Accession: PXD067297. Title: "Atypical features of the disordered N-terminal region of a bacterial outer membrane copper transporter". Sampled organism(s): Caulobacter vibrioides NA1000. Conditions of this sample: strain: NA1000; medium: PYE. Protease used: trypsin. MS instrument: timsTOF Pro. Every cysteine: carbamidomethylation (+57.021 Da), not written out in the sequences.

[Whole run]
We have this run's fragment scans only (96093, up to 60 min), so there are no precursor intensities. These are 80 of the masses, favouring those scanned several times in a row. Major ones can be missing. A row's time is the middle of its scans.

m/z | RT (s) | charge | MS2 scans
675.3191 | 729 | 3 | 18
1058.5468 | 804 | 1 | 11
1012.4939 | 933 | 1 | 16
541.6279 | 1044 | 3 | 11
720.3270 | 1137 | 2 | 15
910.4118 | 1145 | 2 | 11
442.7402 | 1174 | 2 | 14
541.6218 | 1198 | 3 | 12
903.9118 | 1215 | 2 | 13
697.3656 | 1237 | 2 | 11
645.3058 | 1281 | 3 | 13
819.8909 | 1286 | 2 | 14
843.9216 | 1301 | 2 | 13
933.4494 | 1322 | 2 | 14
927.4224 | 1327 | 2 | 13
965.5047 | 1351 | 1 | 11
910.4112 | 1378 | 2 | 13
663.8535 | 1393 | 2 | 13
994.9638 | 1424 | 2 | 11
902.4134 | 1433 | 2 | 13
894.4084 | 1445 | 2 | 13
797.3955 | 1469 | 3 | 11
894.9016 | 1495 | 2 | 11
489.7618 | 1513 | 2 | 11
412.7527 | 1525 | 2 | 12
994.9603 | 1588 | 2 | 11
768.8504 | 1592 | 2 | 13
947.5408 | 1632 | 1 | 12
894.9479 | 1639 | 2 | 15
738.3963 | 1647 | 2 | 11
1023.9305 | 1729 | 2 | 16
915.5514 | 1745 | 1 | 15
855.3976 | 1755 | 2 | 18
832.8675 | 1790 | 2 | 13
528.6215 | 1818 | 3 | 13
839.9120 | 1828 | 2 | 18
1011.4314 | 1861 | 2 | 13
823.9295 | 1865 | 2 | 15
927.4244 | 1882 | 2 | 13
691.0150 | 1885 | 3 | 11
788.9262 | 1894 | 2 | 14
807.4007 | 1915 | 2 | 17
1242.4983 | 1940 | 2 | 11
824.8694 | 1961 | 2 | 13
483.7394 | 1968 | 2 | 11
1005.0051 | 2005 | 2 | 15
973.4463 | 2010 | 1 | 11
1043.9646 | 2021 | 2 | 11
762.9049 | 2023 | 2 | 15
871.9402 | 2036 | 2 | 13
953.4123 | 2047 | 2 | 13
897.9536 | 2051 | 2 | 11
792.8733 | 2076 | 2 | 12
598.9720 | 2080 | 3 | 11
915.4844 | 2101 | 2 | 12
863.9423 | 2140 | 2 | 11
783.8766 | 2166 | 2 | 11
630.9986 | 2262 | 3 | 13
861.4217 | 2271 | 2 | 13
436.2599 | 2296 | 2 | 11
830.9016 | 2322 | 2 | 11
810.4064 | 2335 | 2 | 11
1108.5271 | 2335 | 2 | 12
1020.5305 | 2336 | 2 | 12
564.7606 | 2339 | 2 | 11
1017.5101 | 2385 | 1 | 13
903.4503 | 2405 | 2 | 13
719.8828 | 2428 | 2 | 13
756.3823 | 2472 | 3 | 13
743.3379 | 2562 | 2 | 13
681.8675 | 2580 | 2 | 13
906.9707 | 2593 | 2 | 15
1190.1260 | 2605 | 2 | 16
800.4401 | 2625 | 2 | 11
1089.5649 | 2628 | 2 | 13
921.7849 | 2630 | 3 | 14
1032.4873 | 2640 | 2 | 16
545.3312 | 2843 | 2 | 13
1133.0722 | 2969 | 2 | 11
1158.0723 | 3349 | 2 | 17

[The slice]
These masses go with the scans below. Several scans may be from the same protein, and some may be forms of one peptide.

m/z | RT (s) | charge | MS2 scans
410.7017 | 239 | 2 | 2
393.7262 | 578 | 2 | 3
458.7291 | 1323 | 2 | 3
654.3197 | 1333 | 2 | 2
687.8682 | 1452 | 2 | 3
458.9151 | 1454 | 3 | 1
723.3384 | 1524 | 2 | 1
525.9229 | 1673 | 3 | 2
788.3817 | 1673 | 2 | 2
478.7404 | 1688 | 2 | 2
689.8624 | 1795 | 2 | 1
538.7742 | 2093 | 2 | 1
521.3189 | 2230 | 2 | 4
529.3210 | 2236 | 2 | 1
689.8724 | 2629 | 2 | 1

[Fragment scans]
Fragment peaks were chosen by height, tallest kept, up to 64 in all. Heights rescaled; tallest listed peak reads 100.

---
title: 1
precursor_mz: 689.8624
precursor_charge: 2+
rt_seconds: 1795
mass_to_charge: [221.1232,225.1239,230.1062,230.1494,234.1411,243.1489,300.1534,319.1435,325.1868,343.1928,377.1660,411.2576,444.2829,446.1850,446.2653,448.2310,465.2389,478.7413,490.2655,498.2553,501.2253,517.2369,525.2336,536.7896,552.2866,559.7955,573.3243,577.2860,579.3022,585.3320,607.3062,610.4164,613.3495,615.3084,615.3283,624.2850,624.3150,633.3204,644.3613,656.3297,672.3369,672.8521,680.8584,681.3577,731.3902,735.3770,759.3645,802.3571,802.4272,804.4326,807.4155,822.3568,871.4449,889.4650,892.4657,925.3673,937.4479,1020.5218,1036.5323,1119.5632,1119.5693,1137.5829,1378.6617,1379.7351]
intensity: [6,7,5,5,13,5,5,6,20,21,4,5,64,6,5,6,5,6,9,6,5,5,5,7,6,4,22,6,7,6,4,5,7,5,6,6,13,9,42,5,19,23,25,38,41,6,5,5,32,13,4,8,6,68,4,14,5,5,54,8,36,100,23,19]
Peptide call: LQTFSASAEPLSK [almost certain, 99%]
Fragment ions: 234.1411 y_2; 444.2829 y_4; 573.3243 y_5; 644.3613 y_6; 731.3902 y_7; 802.4272 y_8; 889.4650 y_9; 1036.5323 y_10; 1137.5829 y_11; 633.3204 y_12++; 343.1928 b_3; 490.2655 b_4; 735.3770 b_7; 871.4449 y_9-H2O; 1119.5693 y_11-H2O; 624.3150 y_12-H2O++; 225.1239 b_2-NH3; 325.1868 b_3-H2O; 680.8584 precursor-H2O++; 681.3577 precursor-NH3++

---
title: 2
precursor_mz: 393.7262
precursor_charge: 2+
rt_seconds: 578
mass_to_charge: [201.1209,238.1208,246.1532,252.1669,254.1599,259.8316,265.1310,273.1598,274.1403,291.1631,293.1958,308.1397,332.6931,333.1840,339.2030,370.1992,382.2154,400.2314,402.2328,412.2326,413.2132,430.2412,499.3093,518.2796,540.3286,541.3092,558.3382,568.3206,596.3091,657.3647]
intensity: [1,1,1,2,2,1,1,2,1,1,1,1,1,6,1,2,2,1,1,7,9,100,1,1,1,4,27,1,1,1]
Peptide call: DLKPSAR [almost certain, 99%]
Fragment ions: 246.1532 y_2; 333.1840 y_3; 430.2412 y_4; 558.3382 y_5; 412.2326 y_4-H2O; 413.2132 y_4-NH3; 540.3286 y_5-H2O; 541.3092 y_5-NH3; 339.2030 b_3-H2O; 201.1209 a_2

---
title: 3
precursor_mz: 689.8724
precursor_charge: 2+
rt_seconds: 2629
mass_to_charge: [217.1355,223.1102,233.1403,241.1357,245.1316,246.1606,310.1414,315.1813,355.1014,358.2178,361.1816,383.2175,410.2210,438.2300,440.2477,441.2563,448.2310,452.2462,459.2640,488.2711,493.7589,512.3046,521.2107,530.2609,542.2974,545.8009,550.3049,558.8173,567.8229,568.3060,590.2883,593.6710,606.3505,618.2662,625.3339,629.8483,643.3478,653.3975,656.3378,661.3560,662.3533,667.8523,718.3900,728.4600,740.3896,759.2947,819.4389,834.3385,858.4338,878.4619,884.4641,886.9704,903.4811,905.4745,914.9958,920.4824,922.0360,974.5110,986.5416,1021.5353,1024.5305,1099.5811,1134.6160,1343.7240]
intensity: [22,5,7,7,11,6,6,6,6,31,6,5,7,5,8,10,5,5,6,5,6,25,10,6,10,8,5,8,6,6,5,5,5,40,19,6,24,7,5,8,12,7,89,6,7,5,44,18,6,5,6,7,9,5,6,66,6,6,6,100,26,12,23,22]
Peptide call: MLITTTPFIEGR [almost certain, 99%]
Fragment ions: 361.1816 y_3; 718.3900 y_6; 819.4389 y_7; 410.2210 y_7++; 920.4824 y_8; 1021.5353 y_9; 1134.6160 y_10; 245.1316 b_2; 358.2178 b_3; 459.2640 b_4; 661.3560 b_6; 905.4745 b_8; 441.2563 b_4-H2O; 542.2974 b_5-H2O; 643.3478 b_6-H2O; 740.3896 b_7-H2O; 217.1355 a_2

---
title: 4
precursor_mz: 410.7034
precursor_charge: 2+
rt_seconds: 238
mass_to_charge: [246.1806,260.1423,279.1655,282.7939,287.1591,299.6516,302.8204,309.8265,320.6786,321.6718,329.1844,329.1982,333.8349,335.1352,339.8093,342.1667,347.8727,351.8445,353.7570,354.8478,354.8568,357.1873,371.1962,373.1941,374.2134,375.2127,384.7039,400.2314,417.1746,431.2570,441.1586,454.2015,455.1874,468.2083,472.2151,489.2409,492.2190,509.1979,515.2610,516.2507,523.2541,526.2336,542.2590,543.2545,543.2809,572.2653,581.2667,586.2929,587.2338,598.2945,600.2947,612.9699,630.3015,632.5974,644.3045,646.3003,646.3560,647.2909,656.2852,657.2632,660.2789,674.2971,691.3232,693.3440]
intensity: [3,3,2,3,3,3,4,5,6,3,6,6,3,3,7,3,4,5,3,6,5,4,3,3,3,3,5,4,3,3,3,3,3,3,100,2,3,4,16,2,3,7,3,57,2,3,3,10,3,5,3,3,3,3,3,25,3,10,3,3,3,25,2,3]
Peptide call: AREDAMK [more likely than not, 80%]
Fragment ions: 357.1873 b_3; 472.2151 b_4; 543.2545 b_5; 674.2971 b_6; 260.1423 y_2-H2O; 454.2015 b_4-H2O; 455.1874 b_4-NH3; 526.2336 b_5-NH3; 656.2852 b_6-H2O; 657.2632 b_6-NH3; 329.1982 a_3; 515.2610 a_5; 646.3003 a_6

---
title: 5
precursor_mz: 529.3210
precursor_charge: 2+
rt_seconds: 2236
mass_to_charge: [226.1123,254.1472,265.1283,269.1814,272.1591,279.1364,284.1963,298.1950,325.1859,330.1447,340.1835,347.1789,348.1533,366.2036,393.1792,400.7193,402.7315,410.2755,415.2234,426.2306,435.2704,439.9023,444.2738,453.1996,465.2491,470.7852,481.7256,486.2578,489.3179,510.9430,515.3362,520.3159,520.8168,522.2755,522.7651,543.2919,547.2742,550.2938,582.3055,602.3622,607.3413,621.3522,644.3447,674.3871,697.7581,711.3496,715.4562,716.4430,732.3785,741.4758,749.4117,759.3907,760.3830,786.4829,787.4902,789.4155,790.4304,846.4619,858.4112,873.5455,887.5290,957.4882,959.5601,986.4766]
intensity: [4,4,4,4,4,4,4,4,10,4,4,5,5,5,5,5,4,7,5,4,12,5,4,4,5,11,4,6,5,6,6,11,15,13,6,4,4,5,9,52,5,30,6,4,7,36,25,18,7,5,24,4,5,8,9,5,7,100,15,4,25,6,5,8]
Peptide call: VATAISNILR [almost certain, 99%]
Fragment ions: 515.3362 y_4; 602.3622 y_5; 715.4562 y_6; 786.4829 y_7; 887.5290 y_8; 444.2738 y_8++; 272.1591 b_3; 435.2704 y_8-H2O++; 470.7852 y_9-H2O++; 254.1472 b_3-H2O; 325.1859 b_4-H2O; 520.3159 precursor-H2O++; 520.8168 precursor-NH3++

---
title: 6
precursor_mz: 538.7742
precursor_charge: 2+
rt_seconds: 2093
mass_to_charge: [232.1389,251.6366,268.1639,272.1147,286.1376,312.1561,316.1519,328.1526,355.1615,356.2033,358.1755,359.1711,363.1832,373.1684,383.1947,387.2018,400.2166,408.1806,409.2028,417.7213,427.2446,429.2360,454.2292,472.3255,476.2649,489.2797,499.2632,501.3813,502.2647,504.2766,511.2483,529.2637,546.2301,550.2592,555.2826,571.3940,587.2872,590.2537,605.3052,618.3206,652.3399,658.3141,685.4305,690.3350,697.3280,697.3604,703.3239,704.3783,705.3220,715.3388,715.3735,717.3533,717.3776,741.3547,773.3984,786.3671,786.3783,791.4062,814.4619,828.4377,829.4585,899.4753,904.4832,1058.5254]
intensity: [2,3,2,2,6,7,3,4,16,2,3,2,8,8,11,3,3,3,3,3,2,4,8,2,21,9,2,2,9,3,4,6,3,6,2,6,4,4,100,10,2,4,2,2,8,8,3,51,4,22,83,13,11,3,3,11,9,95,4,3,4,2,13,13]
Peptide call: GDLSVELMGR [almost certain, 99%]
Fragment ions: 232.1389 y_2; 363.1832 y_3; 476.2649 y_4; 605.3052 y_5; 704.3783 y_6; 791.4062 y_7; 904.4832 y_8; 286.1376 b_3; 373.1684 b_4; 587.2872 y_5-H2O; 773.3984 y_7-H2O; 387.2018 y_7-H2O++; 355.1615 b_4-H2O; 454.2292 b_5-H2O; 316.1519 internal-DLS; 429.2360 internal-LSVE

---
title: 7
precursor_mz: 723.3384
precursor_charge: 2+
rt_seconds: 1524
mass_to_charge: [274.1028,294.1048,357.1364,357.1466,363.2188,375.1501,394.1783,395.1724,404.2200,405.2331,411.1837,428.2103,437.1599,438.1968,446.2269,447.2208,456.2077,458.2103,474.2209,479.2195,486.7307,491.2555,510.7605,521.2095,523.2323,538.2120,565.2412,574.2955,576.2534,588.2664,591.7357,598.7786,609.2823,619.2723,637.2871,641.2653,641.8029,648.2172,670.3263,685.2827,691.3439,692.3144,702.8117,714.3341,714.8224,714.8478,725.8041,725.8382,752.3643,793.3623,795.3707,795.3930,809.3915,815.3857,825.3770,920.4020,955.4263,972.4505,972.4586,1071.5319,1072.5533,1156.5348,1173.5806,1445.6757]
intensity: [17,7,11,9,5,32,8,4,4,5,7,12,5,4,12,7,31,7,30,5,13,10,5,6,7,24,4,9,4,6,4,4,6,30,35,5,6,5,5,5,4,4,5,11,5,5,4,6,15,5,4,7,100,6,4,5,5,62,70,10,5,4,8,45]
Peptide call: TGDTVYGFNSTAGR [almost certain, 99%]
Fragment ions: 404.2200 y_4; 491.2555 y_5; 752.3643 y_7; 809.3915 y_8; 972.4505 y_9; 486.7307 y_9++; 1071.5319 y_10; 274.1028 b_3; 375.1501 b_4; 474.2209 b_5; 637.2871 b_6; 955.4263 b_9; 588.2664 y_6-NH3; 357.1364 b_4-H2O; 456.2077 b_5-H2O; 619.2723 b_6-H2O; 446.2269 a_5; 714.3341 precursor-H2O++; 714.8224 precursor-NH3++

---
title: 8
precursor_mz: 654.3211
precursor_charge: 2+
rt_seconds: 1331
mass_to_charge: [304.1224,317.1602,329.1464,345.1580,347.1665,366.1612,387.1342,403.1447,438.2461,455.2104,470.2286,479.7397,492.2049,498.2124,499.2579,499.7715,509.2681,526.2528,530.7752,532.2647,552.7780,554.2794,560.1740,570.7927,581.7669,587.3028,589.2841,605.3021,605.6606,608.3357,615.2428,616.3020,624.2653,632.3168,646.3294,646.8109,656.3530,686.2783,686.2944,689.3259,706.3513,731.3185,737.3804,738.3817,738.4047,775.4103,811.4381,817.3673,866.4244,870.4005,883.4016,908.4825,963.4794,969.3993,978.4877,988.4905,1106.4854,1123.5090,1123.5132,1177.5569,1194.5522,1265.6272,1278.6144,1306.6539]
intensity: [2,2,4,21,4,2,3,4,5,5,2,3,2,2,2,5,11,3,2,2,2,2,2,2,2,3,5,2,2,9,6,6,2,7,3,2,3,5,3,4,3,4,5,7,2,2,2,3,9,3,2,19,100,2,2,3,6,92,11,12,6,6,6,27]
Peptide call: IACPEEVAYQK [almost certain, 99%]
Fragment ions: 509.2681 y_4; 608.3357 y_5; 737.3804 y_6; 866.4244 y_7; 963.4794 y_8; 1123.5090 y_9; 1194.5522 y_10; 345.1580 b_3; 870.4005 b_8; 1106.4854 y_9-NH3; 317.1602 a_3; 387.1342 internal-CPE; 455.2104 internal-PEEV; 526.2528 internal-PEEVA

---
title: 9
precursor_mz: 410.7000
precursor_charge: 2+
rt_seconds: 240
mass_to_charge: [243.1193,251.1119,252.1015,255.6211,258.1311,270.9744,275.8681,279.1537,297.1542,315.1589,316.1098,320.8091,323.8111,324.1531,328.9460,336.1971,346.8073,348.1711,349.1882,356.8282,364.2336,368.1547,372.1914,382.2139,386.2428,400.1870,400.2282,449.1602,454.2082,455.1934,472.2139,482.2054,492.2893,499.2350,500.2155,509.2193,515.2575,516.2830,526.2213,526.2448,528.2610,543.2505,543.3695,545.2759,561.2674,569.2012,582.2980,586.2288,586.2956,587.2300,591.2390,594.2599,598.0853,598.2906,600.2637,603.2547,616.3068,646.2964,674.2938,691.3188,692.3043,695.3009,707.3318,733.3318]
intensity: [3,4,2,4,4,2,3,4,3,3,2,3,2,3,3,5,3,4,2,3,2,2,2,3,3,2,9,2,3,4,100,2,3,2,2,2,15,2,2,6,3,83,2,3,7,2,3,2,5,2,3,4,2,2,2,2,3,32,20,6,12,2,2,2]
Peptide call: AREDAMK [about even, 40%]
Fragment ions: 349.1882 y_3; 472.2139 b_4; 543.2505 b_5; 674.2938 b_6; 454.2082 b_4-H2O; 455.1934 b_4-NH3; 526.2213 b_5-NH3; 515.2575 a_5; 646.2964 a_6

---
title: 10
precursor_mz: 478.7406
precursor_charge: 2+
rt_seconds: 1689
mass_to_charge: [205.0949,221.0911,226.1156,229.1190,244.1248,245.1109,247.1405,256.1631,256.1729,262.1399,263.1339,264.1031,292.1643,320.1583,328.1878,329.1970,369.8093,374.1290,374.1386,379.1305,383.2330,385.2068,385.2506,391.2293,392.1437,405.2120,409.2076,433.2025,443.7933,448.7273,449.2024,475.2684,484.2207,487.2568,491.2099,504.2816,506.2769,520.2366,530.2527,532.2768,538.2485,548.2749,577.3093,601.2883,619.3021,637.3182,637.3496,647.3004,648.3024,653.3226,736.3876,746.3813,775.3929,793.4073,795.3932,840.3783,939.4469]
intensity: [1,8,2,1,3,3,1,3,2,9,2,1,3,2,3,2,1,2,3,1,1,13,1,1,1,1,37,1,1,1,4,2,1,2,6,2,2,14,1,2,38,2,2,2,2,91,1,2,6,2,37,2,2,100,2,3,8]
Peptide call: YGVVEFDK [almost certain, 99%]
Fragment ions: 262.1399 y_2; 409.2076 y_3; 538.2485 y_4; 637.3182 y_5; 736.3876 y_6; 793.4073 y_7; 221.0911 b_2; 320.1583 b_3; 548.2749 b_5; 244.1248 y_2-H2O; 245.1109 y_2-NH3; 520.2366 y_4-H2O; 619.3021 y_5-H2O; 775.3929 y_7-H2O; 530.2527 b_5-H2O; 292.1643 a_3; 229.1190 internal-VE; 256.1631 internal-GVV; 328.1878 internal-VVE; 385.2068 internal-GVVE; 392.1437 internal-EFD; 491.2099 internal-VEFD

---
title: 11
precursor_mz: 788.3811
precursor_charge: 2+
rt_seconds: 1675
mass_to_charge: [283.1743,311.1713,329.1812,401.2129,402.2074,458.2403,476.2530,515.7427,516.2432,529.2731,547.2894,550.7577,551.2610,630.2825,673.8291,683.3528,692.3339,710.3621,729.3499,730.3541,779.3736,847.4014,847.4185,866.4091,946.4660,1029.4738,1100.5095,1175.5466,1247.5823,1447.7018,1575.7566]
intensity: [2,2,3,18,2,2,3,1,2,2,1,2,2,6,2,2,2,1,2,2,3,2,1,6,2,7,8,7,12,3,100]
Peptide call: GATVFAYHVNDPER [almost certain, 99%]
Fragment ions: 401.2129 y_3; 516.2432 y_4; 630.2825 y_5; 729.3499 y_6; 866.4091 y_7; 1029.4738 y_8; 1100.5095 y_9; 550.7577 y_9++; 1247.5823 y_10; 673.8291 y_11++; 1447.7018 y_12; 329.1812 b_4; 476.2530 b_5; 547.2894 b_6; 710.3621 b_7; 847.4014 b_8; 946.4660 b_9; 1175.5466 b_11; 311.1713 b_4-H2O; 458.2403 b_5-H2O; 529.2731 b_6-H2O; 692.3339 b_7-H2O; 779.3736 precursor-H2O++; 1575.7566 precursor; 551.2610 y_9++ 13C

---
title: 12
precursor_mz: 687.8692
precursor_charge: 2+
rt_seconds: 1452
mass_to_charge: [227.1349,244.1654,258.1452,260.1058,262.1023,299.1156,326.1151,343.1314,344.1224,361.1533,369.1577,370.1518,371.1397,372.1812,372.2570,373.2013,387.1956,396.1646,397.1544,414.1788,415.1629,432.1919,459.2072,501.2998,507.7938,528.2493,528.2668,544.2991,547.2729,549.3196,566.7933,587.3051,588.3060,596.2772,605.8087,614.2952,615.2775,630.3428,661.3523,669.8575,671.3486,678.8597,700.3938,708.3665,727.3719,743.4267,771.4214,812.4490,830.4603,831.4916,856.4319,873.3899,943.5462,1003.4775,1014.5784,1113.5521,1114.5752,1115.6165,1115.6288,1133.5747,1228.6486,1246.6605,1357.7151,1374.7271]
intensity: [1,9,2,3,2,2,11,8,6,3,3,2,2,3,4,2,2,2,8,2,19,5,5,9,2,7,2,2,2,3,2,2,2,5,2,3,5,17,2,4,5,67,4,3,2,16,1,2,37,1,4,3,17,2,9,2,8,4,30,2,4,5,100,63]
Peptide call: QMTALSIEEKPK [almost certain, 99%]
Fragment ions: 244.1654 y_2; 372.2570 y_3; 501.2998 y_4; 630.3428 y_5; 743.4267 y_6; 830.4603 y_7; 943.5462 y_8; 1014.5784 y_9; 507.7938 y_9++; 1115.6288 y_10; 1246.6605 y_11; 260.1058 b_2; 361.1533 b_3; 432.1919 b_4; 1003.4775 b_9; 227.1349 y_2-NH3; 812.4490 y_7-H2O; 549.3196 y_10-H2O++; 344.1224 b_3-NH3; 414.1788 b_4-H2O; 415.1629 b_4-NH3; 528.2493 b_5-NH3; 614.2952 b_6-H2O; 615.2775 b_6-NH3; 727.3719 b_7-H2O; 856.4319 b_8-H2O; 1113.5521 b_10-H2O; 605.8087 b_11-H2O++; 678.8597 precursor-H2O++; 1374.7271 precursor; 258.1452 internal-EK; 459.2072 internal-SIEE

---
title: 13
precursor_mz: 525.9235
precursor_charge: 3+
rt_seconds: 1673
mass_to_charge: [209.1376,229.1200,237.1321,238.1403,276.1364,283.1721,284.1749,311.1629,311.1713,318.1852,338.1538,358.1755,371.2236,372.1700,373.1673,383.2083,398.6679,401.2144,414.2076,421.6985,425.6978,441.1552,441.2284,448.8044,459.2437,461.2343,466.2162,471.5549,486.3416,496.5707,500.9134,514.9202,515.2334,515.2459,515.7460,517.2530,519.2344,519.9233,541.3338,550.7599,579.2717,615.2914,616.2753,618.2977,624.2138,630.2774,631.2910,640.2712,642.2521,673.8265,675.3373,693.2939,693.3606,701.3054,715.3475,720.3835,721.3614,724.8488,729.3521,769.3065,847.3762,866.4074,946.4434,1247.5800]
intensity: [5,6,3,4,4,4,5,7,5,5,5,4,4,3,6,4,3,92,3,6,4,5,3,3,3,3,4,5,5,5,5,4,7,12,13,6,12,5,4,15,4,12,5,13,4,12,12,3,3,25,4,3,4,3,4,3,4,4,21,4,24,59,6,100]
Same neutral mass as scan 11, in a different charge state and at about the same time. Shared peaks include scan 11's y_3, y_5, y_6, y_7, y_9++, y_10 and y_11++.
Peptide call: GATVFAYHVNDPER [almost certain, 99%]
Fragment ions: 401.2144 y_3; 630.2774 y_5; 729.3521 y_6; 866.4074 y_7; 515.2459 y_8++; 550.7599 y_9++; 1247.5800 y_10; 673.8265 y_11++; 383.2083 y_3-H2O; 615.2914 y_10-H2O++; 715.3475 y_12-H2O++; 311.1713 b_4-H2O; 579.2717 b_11-H2O++; 519.9233 precursor-H2O+++; 209.1376 internal-HV-CO; 237.1321 internal-HV; 519.2344 internal-FAYH; 515.7460 y_8++ 13C

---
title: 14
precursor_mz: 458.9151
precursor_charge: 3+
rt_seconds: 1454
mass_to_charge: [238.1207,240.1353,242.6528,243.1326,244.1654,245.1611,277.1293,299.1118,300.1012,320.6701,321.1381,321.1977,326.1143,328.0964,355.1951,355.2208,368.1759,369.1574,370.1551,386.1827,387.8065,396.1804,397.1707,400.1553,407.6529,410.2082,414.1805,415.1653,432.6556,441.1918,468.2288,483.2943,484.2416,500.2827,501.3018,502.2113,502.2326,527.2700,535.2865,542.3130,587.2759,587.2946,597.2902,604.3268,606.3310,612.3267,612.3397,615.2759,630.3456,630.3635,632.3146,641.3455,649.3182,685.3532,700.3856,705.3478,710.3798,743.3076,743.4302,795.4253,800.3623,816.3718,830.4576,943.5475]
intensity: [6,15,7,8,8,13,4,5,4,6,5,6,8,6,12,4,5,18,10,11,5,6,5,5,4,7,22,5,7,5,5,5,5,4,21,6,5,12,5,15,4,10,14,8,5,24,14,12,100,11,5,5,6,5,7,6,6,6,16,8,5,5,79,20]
The same neutral mass as scan 12, in a different charge state and at about the same time. Shared peaks include that scan's y_2, y_4, y_5, y_6, y_7 and y_8.
Peptide call: QMTALSIEEKPK [almost certain, 99%]
Fragment ions: 244.1654 y_2; 501.3018 y_4; 630.3456 y_5; 743.4302 y_6; 830.4576 y_7; 943.5475 y_8; 632.3146 b_6; 483.2943 y_4-H2O; 612.3397 y_5-H2O; 414.1805 b_4-H2O; 415.1653 b_4-NH3; 527.2700 b_5-H2O; 615.2759 b_6-NH3; 243.1326 internal-IE; 355.1951 internal-EKP; 484.2416 internal-EEKP

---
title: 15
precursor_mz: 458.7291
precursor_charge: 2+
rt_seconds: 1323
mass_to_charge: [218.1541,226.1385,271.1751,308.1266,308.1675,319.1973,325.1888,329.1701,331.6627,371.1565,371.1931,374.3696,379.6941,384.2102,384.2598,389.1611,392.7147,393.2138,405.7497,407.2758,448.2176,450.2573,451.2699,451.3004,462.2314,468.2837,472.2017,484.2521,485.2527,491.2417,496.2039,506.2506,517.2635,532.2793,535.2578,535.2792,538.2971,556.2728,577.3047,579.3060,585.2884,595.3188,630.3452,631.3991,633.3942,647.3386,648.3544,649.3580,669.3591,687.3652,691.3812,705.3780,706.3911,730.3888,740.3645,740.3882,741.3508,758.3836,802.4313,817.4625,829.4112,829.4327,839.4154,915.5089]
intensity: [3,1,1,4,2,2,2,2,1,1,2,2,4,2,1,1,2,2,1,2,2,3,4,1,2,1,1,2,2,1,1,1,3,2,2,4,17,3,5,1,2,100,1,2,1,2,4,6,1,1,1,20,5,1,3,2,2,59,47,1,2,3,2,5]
Peptide call: SAYGSYLR [almost certain, 99%]
Fragment ions: 451.2699 y_3; 538.2971 y_4; 595.3188 y_5; 758.3836 y_6; 379.6941 y_6++; 829.4112 y_7; 271.1751 y_2-NH3; 577.3047 y_5-H2O; 740.3645 y_6-H2O; 741.3508 y_6-NH3
Likely also present: LPGISETAK [z=2] - 319.1973 y_3; 468.2837 b_5; 648.3544 y_6; 705.3780 y_7; 802.4313 y_8

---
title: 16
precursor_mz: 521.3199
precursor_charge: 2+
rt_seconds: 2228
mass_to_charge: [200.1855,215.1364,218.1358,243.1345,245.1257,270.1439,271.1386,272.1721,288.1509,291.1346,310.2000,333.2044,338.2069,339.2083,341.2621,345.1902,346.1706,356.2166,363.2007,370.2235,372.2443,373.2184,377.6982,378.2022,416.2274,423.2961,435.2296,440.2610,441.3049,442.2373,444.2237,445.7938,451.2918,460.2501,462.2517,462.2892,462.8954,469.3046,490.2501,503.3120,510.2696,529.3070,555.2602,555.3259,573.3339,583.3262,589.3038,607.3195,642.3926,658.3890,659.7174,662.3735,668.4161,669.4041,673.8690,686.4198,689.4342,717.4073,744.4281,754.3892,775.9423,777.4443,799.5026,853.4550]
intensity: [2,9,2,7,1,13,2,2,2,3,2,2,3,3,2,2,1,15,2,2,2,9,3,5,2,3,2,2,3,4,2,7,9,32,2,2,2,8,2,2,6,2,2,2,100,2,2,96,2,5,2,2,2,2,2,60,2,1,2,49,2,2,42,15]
Peptide call: EILIISTPR [almost certain, 99%]
Fragment ions: 272.1721 y_2; 373.2184 y_3; 460.2501 y_4; 573.3339 y_5; 686.4198 y_6; 799.5026 y_7; 243.1345 b_2; 356.2166 b_3; 469.3046 b_4; 442.2373 y_4-H2O; 555.3259 y_5-H2O; 668.4161 y_6-H2O; 338.2069 b_3-H2O; 451.2918 b_4-H2O; 215.1364 a_2; 441.3049 a_4

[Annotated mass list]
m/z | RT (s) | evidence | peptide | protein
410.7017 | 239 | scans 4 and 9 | AREDAMK (uncertain) | CCNA_02462, if the peptide is right
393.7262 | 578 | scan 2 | DLKPSAR | Glucose-1-phosphate thymidylyltransferase (A0A0H3C7C7)
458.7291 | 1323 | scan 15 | SAYGSYLR | Glucose-1-phosphate thymidylyltransferase (A0A0H3C7C7)
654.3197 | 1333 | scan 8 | IACPEEVAYQK | Glucose-1-phosphate thymidylyltransferase (A0A0H3C7C7)
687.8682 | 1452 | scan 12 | QMTALSIEEKPK | Glucose-1-phosphate thymidylyltransferase (A0A0H3C7C7)
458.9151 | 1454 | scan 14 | QMTALSIEEKPK | Glucose-1-phosphate thymidylyltransferase (A0A0H3C7C7)
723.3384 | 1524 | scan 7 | TGDTVYGFNSTAGR | sapA
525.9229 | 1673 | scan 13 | GATVFAYHVNDPER | Glucose-1-phosphate thymidylyltransferase (A0A0H3C7C7)
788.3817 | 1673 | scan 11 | GATVFAYHVNDPER | Glucose-1-phosphate thymidylyltransferase (A0A0H3C7C7)
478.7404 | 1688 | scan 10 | YGVVEFDK | Glucose-1-phosphate thymidylyltransferase (A0A0H3C7C7)
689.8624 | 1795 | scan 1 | LQTFSASAEPLSK | sapA
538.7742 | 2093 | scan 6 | GDLSVELMGR | Glucose-1-phosphate thymidylyltransferase (A0A0H3C7C7)
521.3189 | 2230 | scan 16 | EILIISTPR | Glucose-1-phosphate thymidylyltransferase (A0A0H3C7C7)
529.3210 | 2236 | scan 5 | VATAISNILR | sapA
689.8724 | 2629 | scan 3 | MLITTTPFIEGR | CCNA_02462

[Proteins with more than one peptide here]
- Scans 1, 5 and 7: 3 peptides of Secreted protease sapA (sapA, A0A0H3C6K3). These scans cover residues 271-284 and 437-459 of its 658 residues.
- Scans 2, 6, 8, 10, 11, 12, 13, 14, 15 and 16: 8 peptides of Glucose-1-phosphate thymidylyltransferase (CCNA_01199, A0A0H3C7C7). These scans cover residues 48-56, 129-162, 186-192, 208-217, 248-258 and 276-283 of its 289 residues.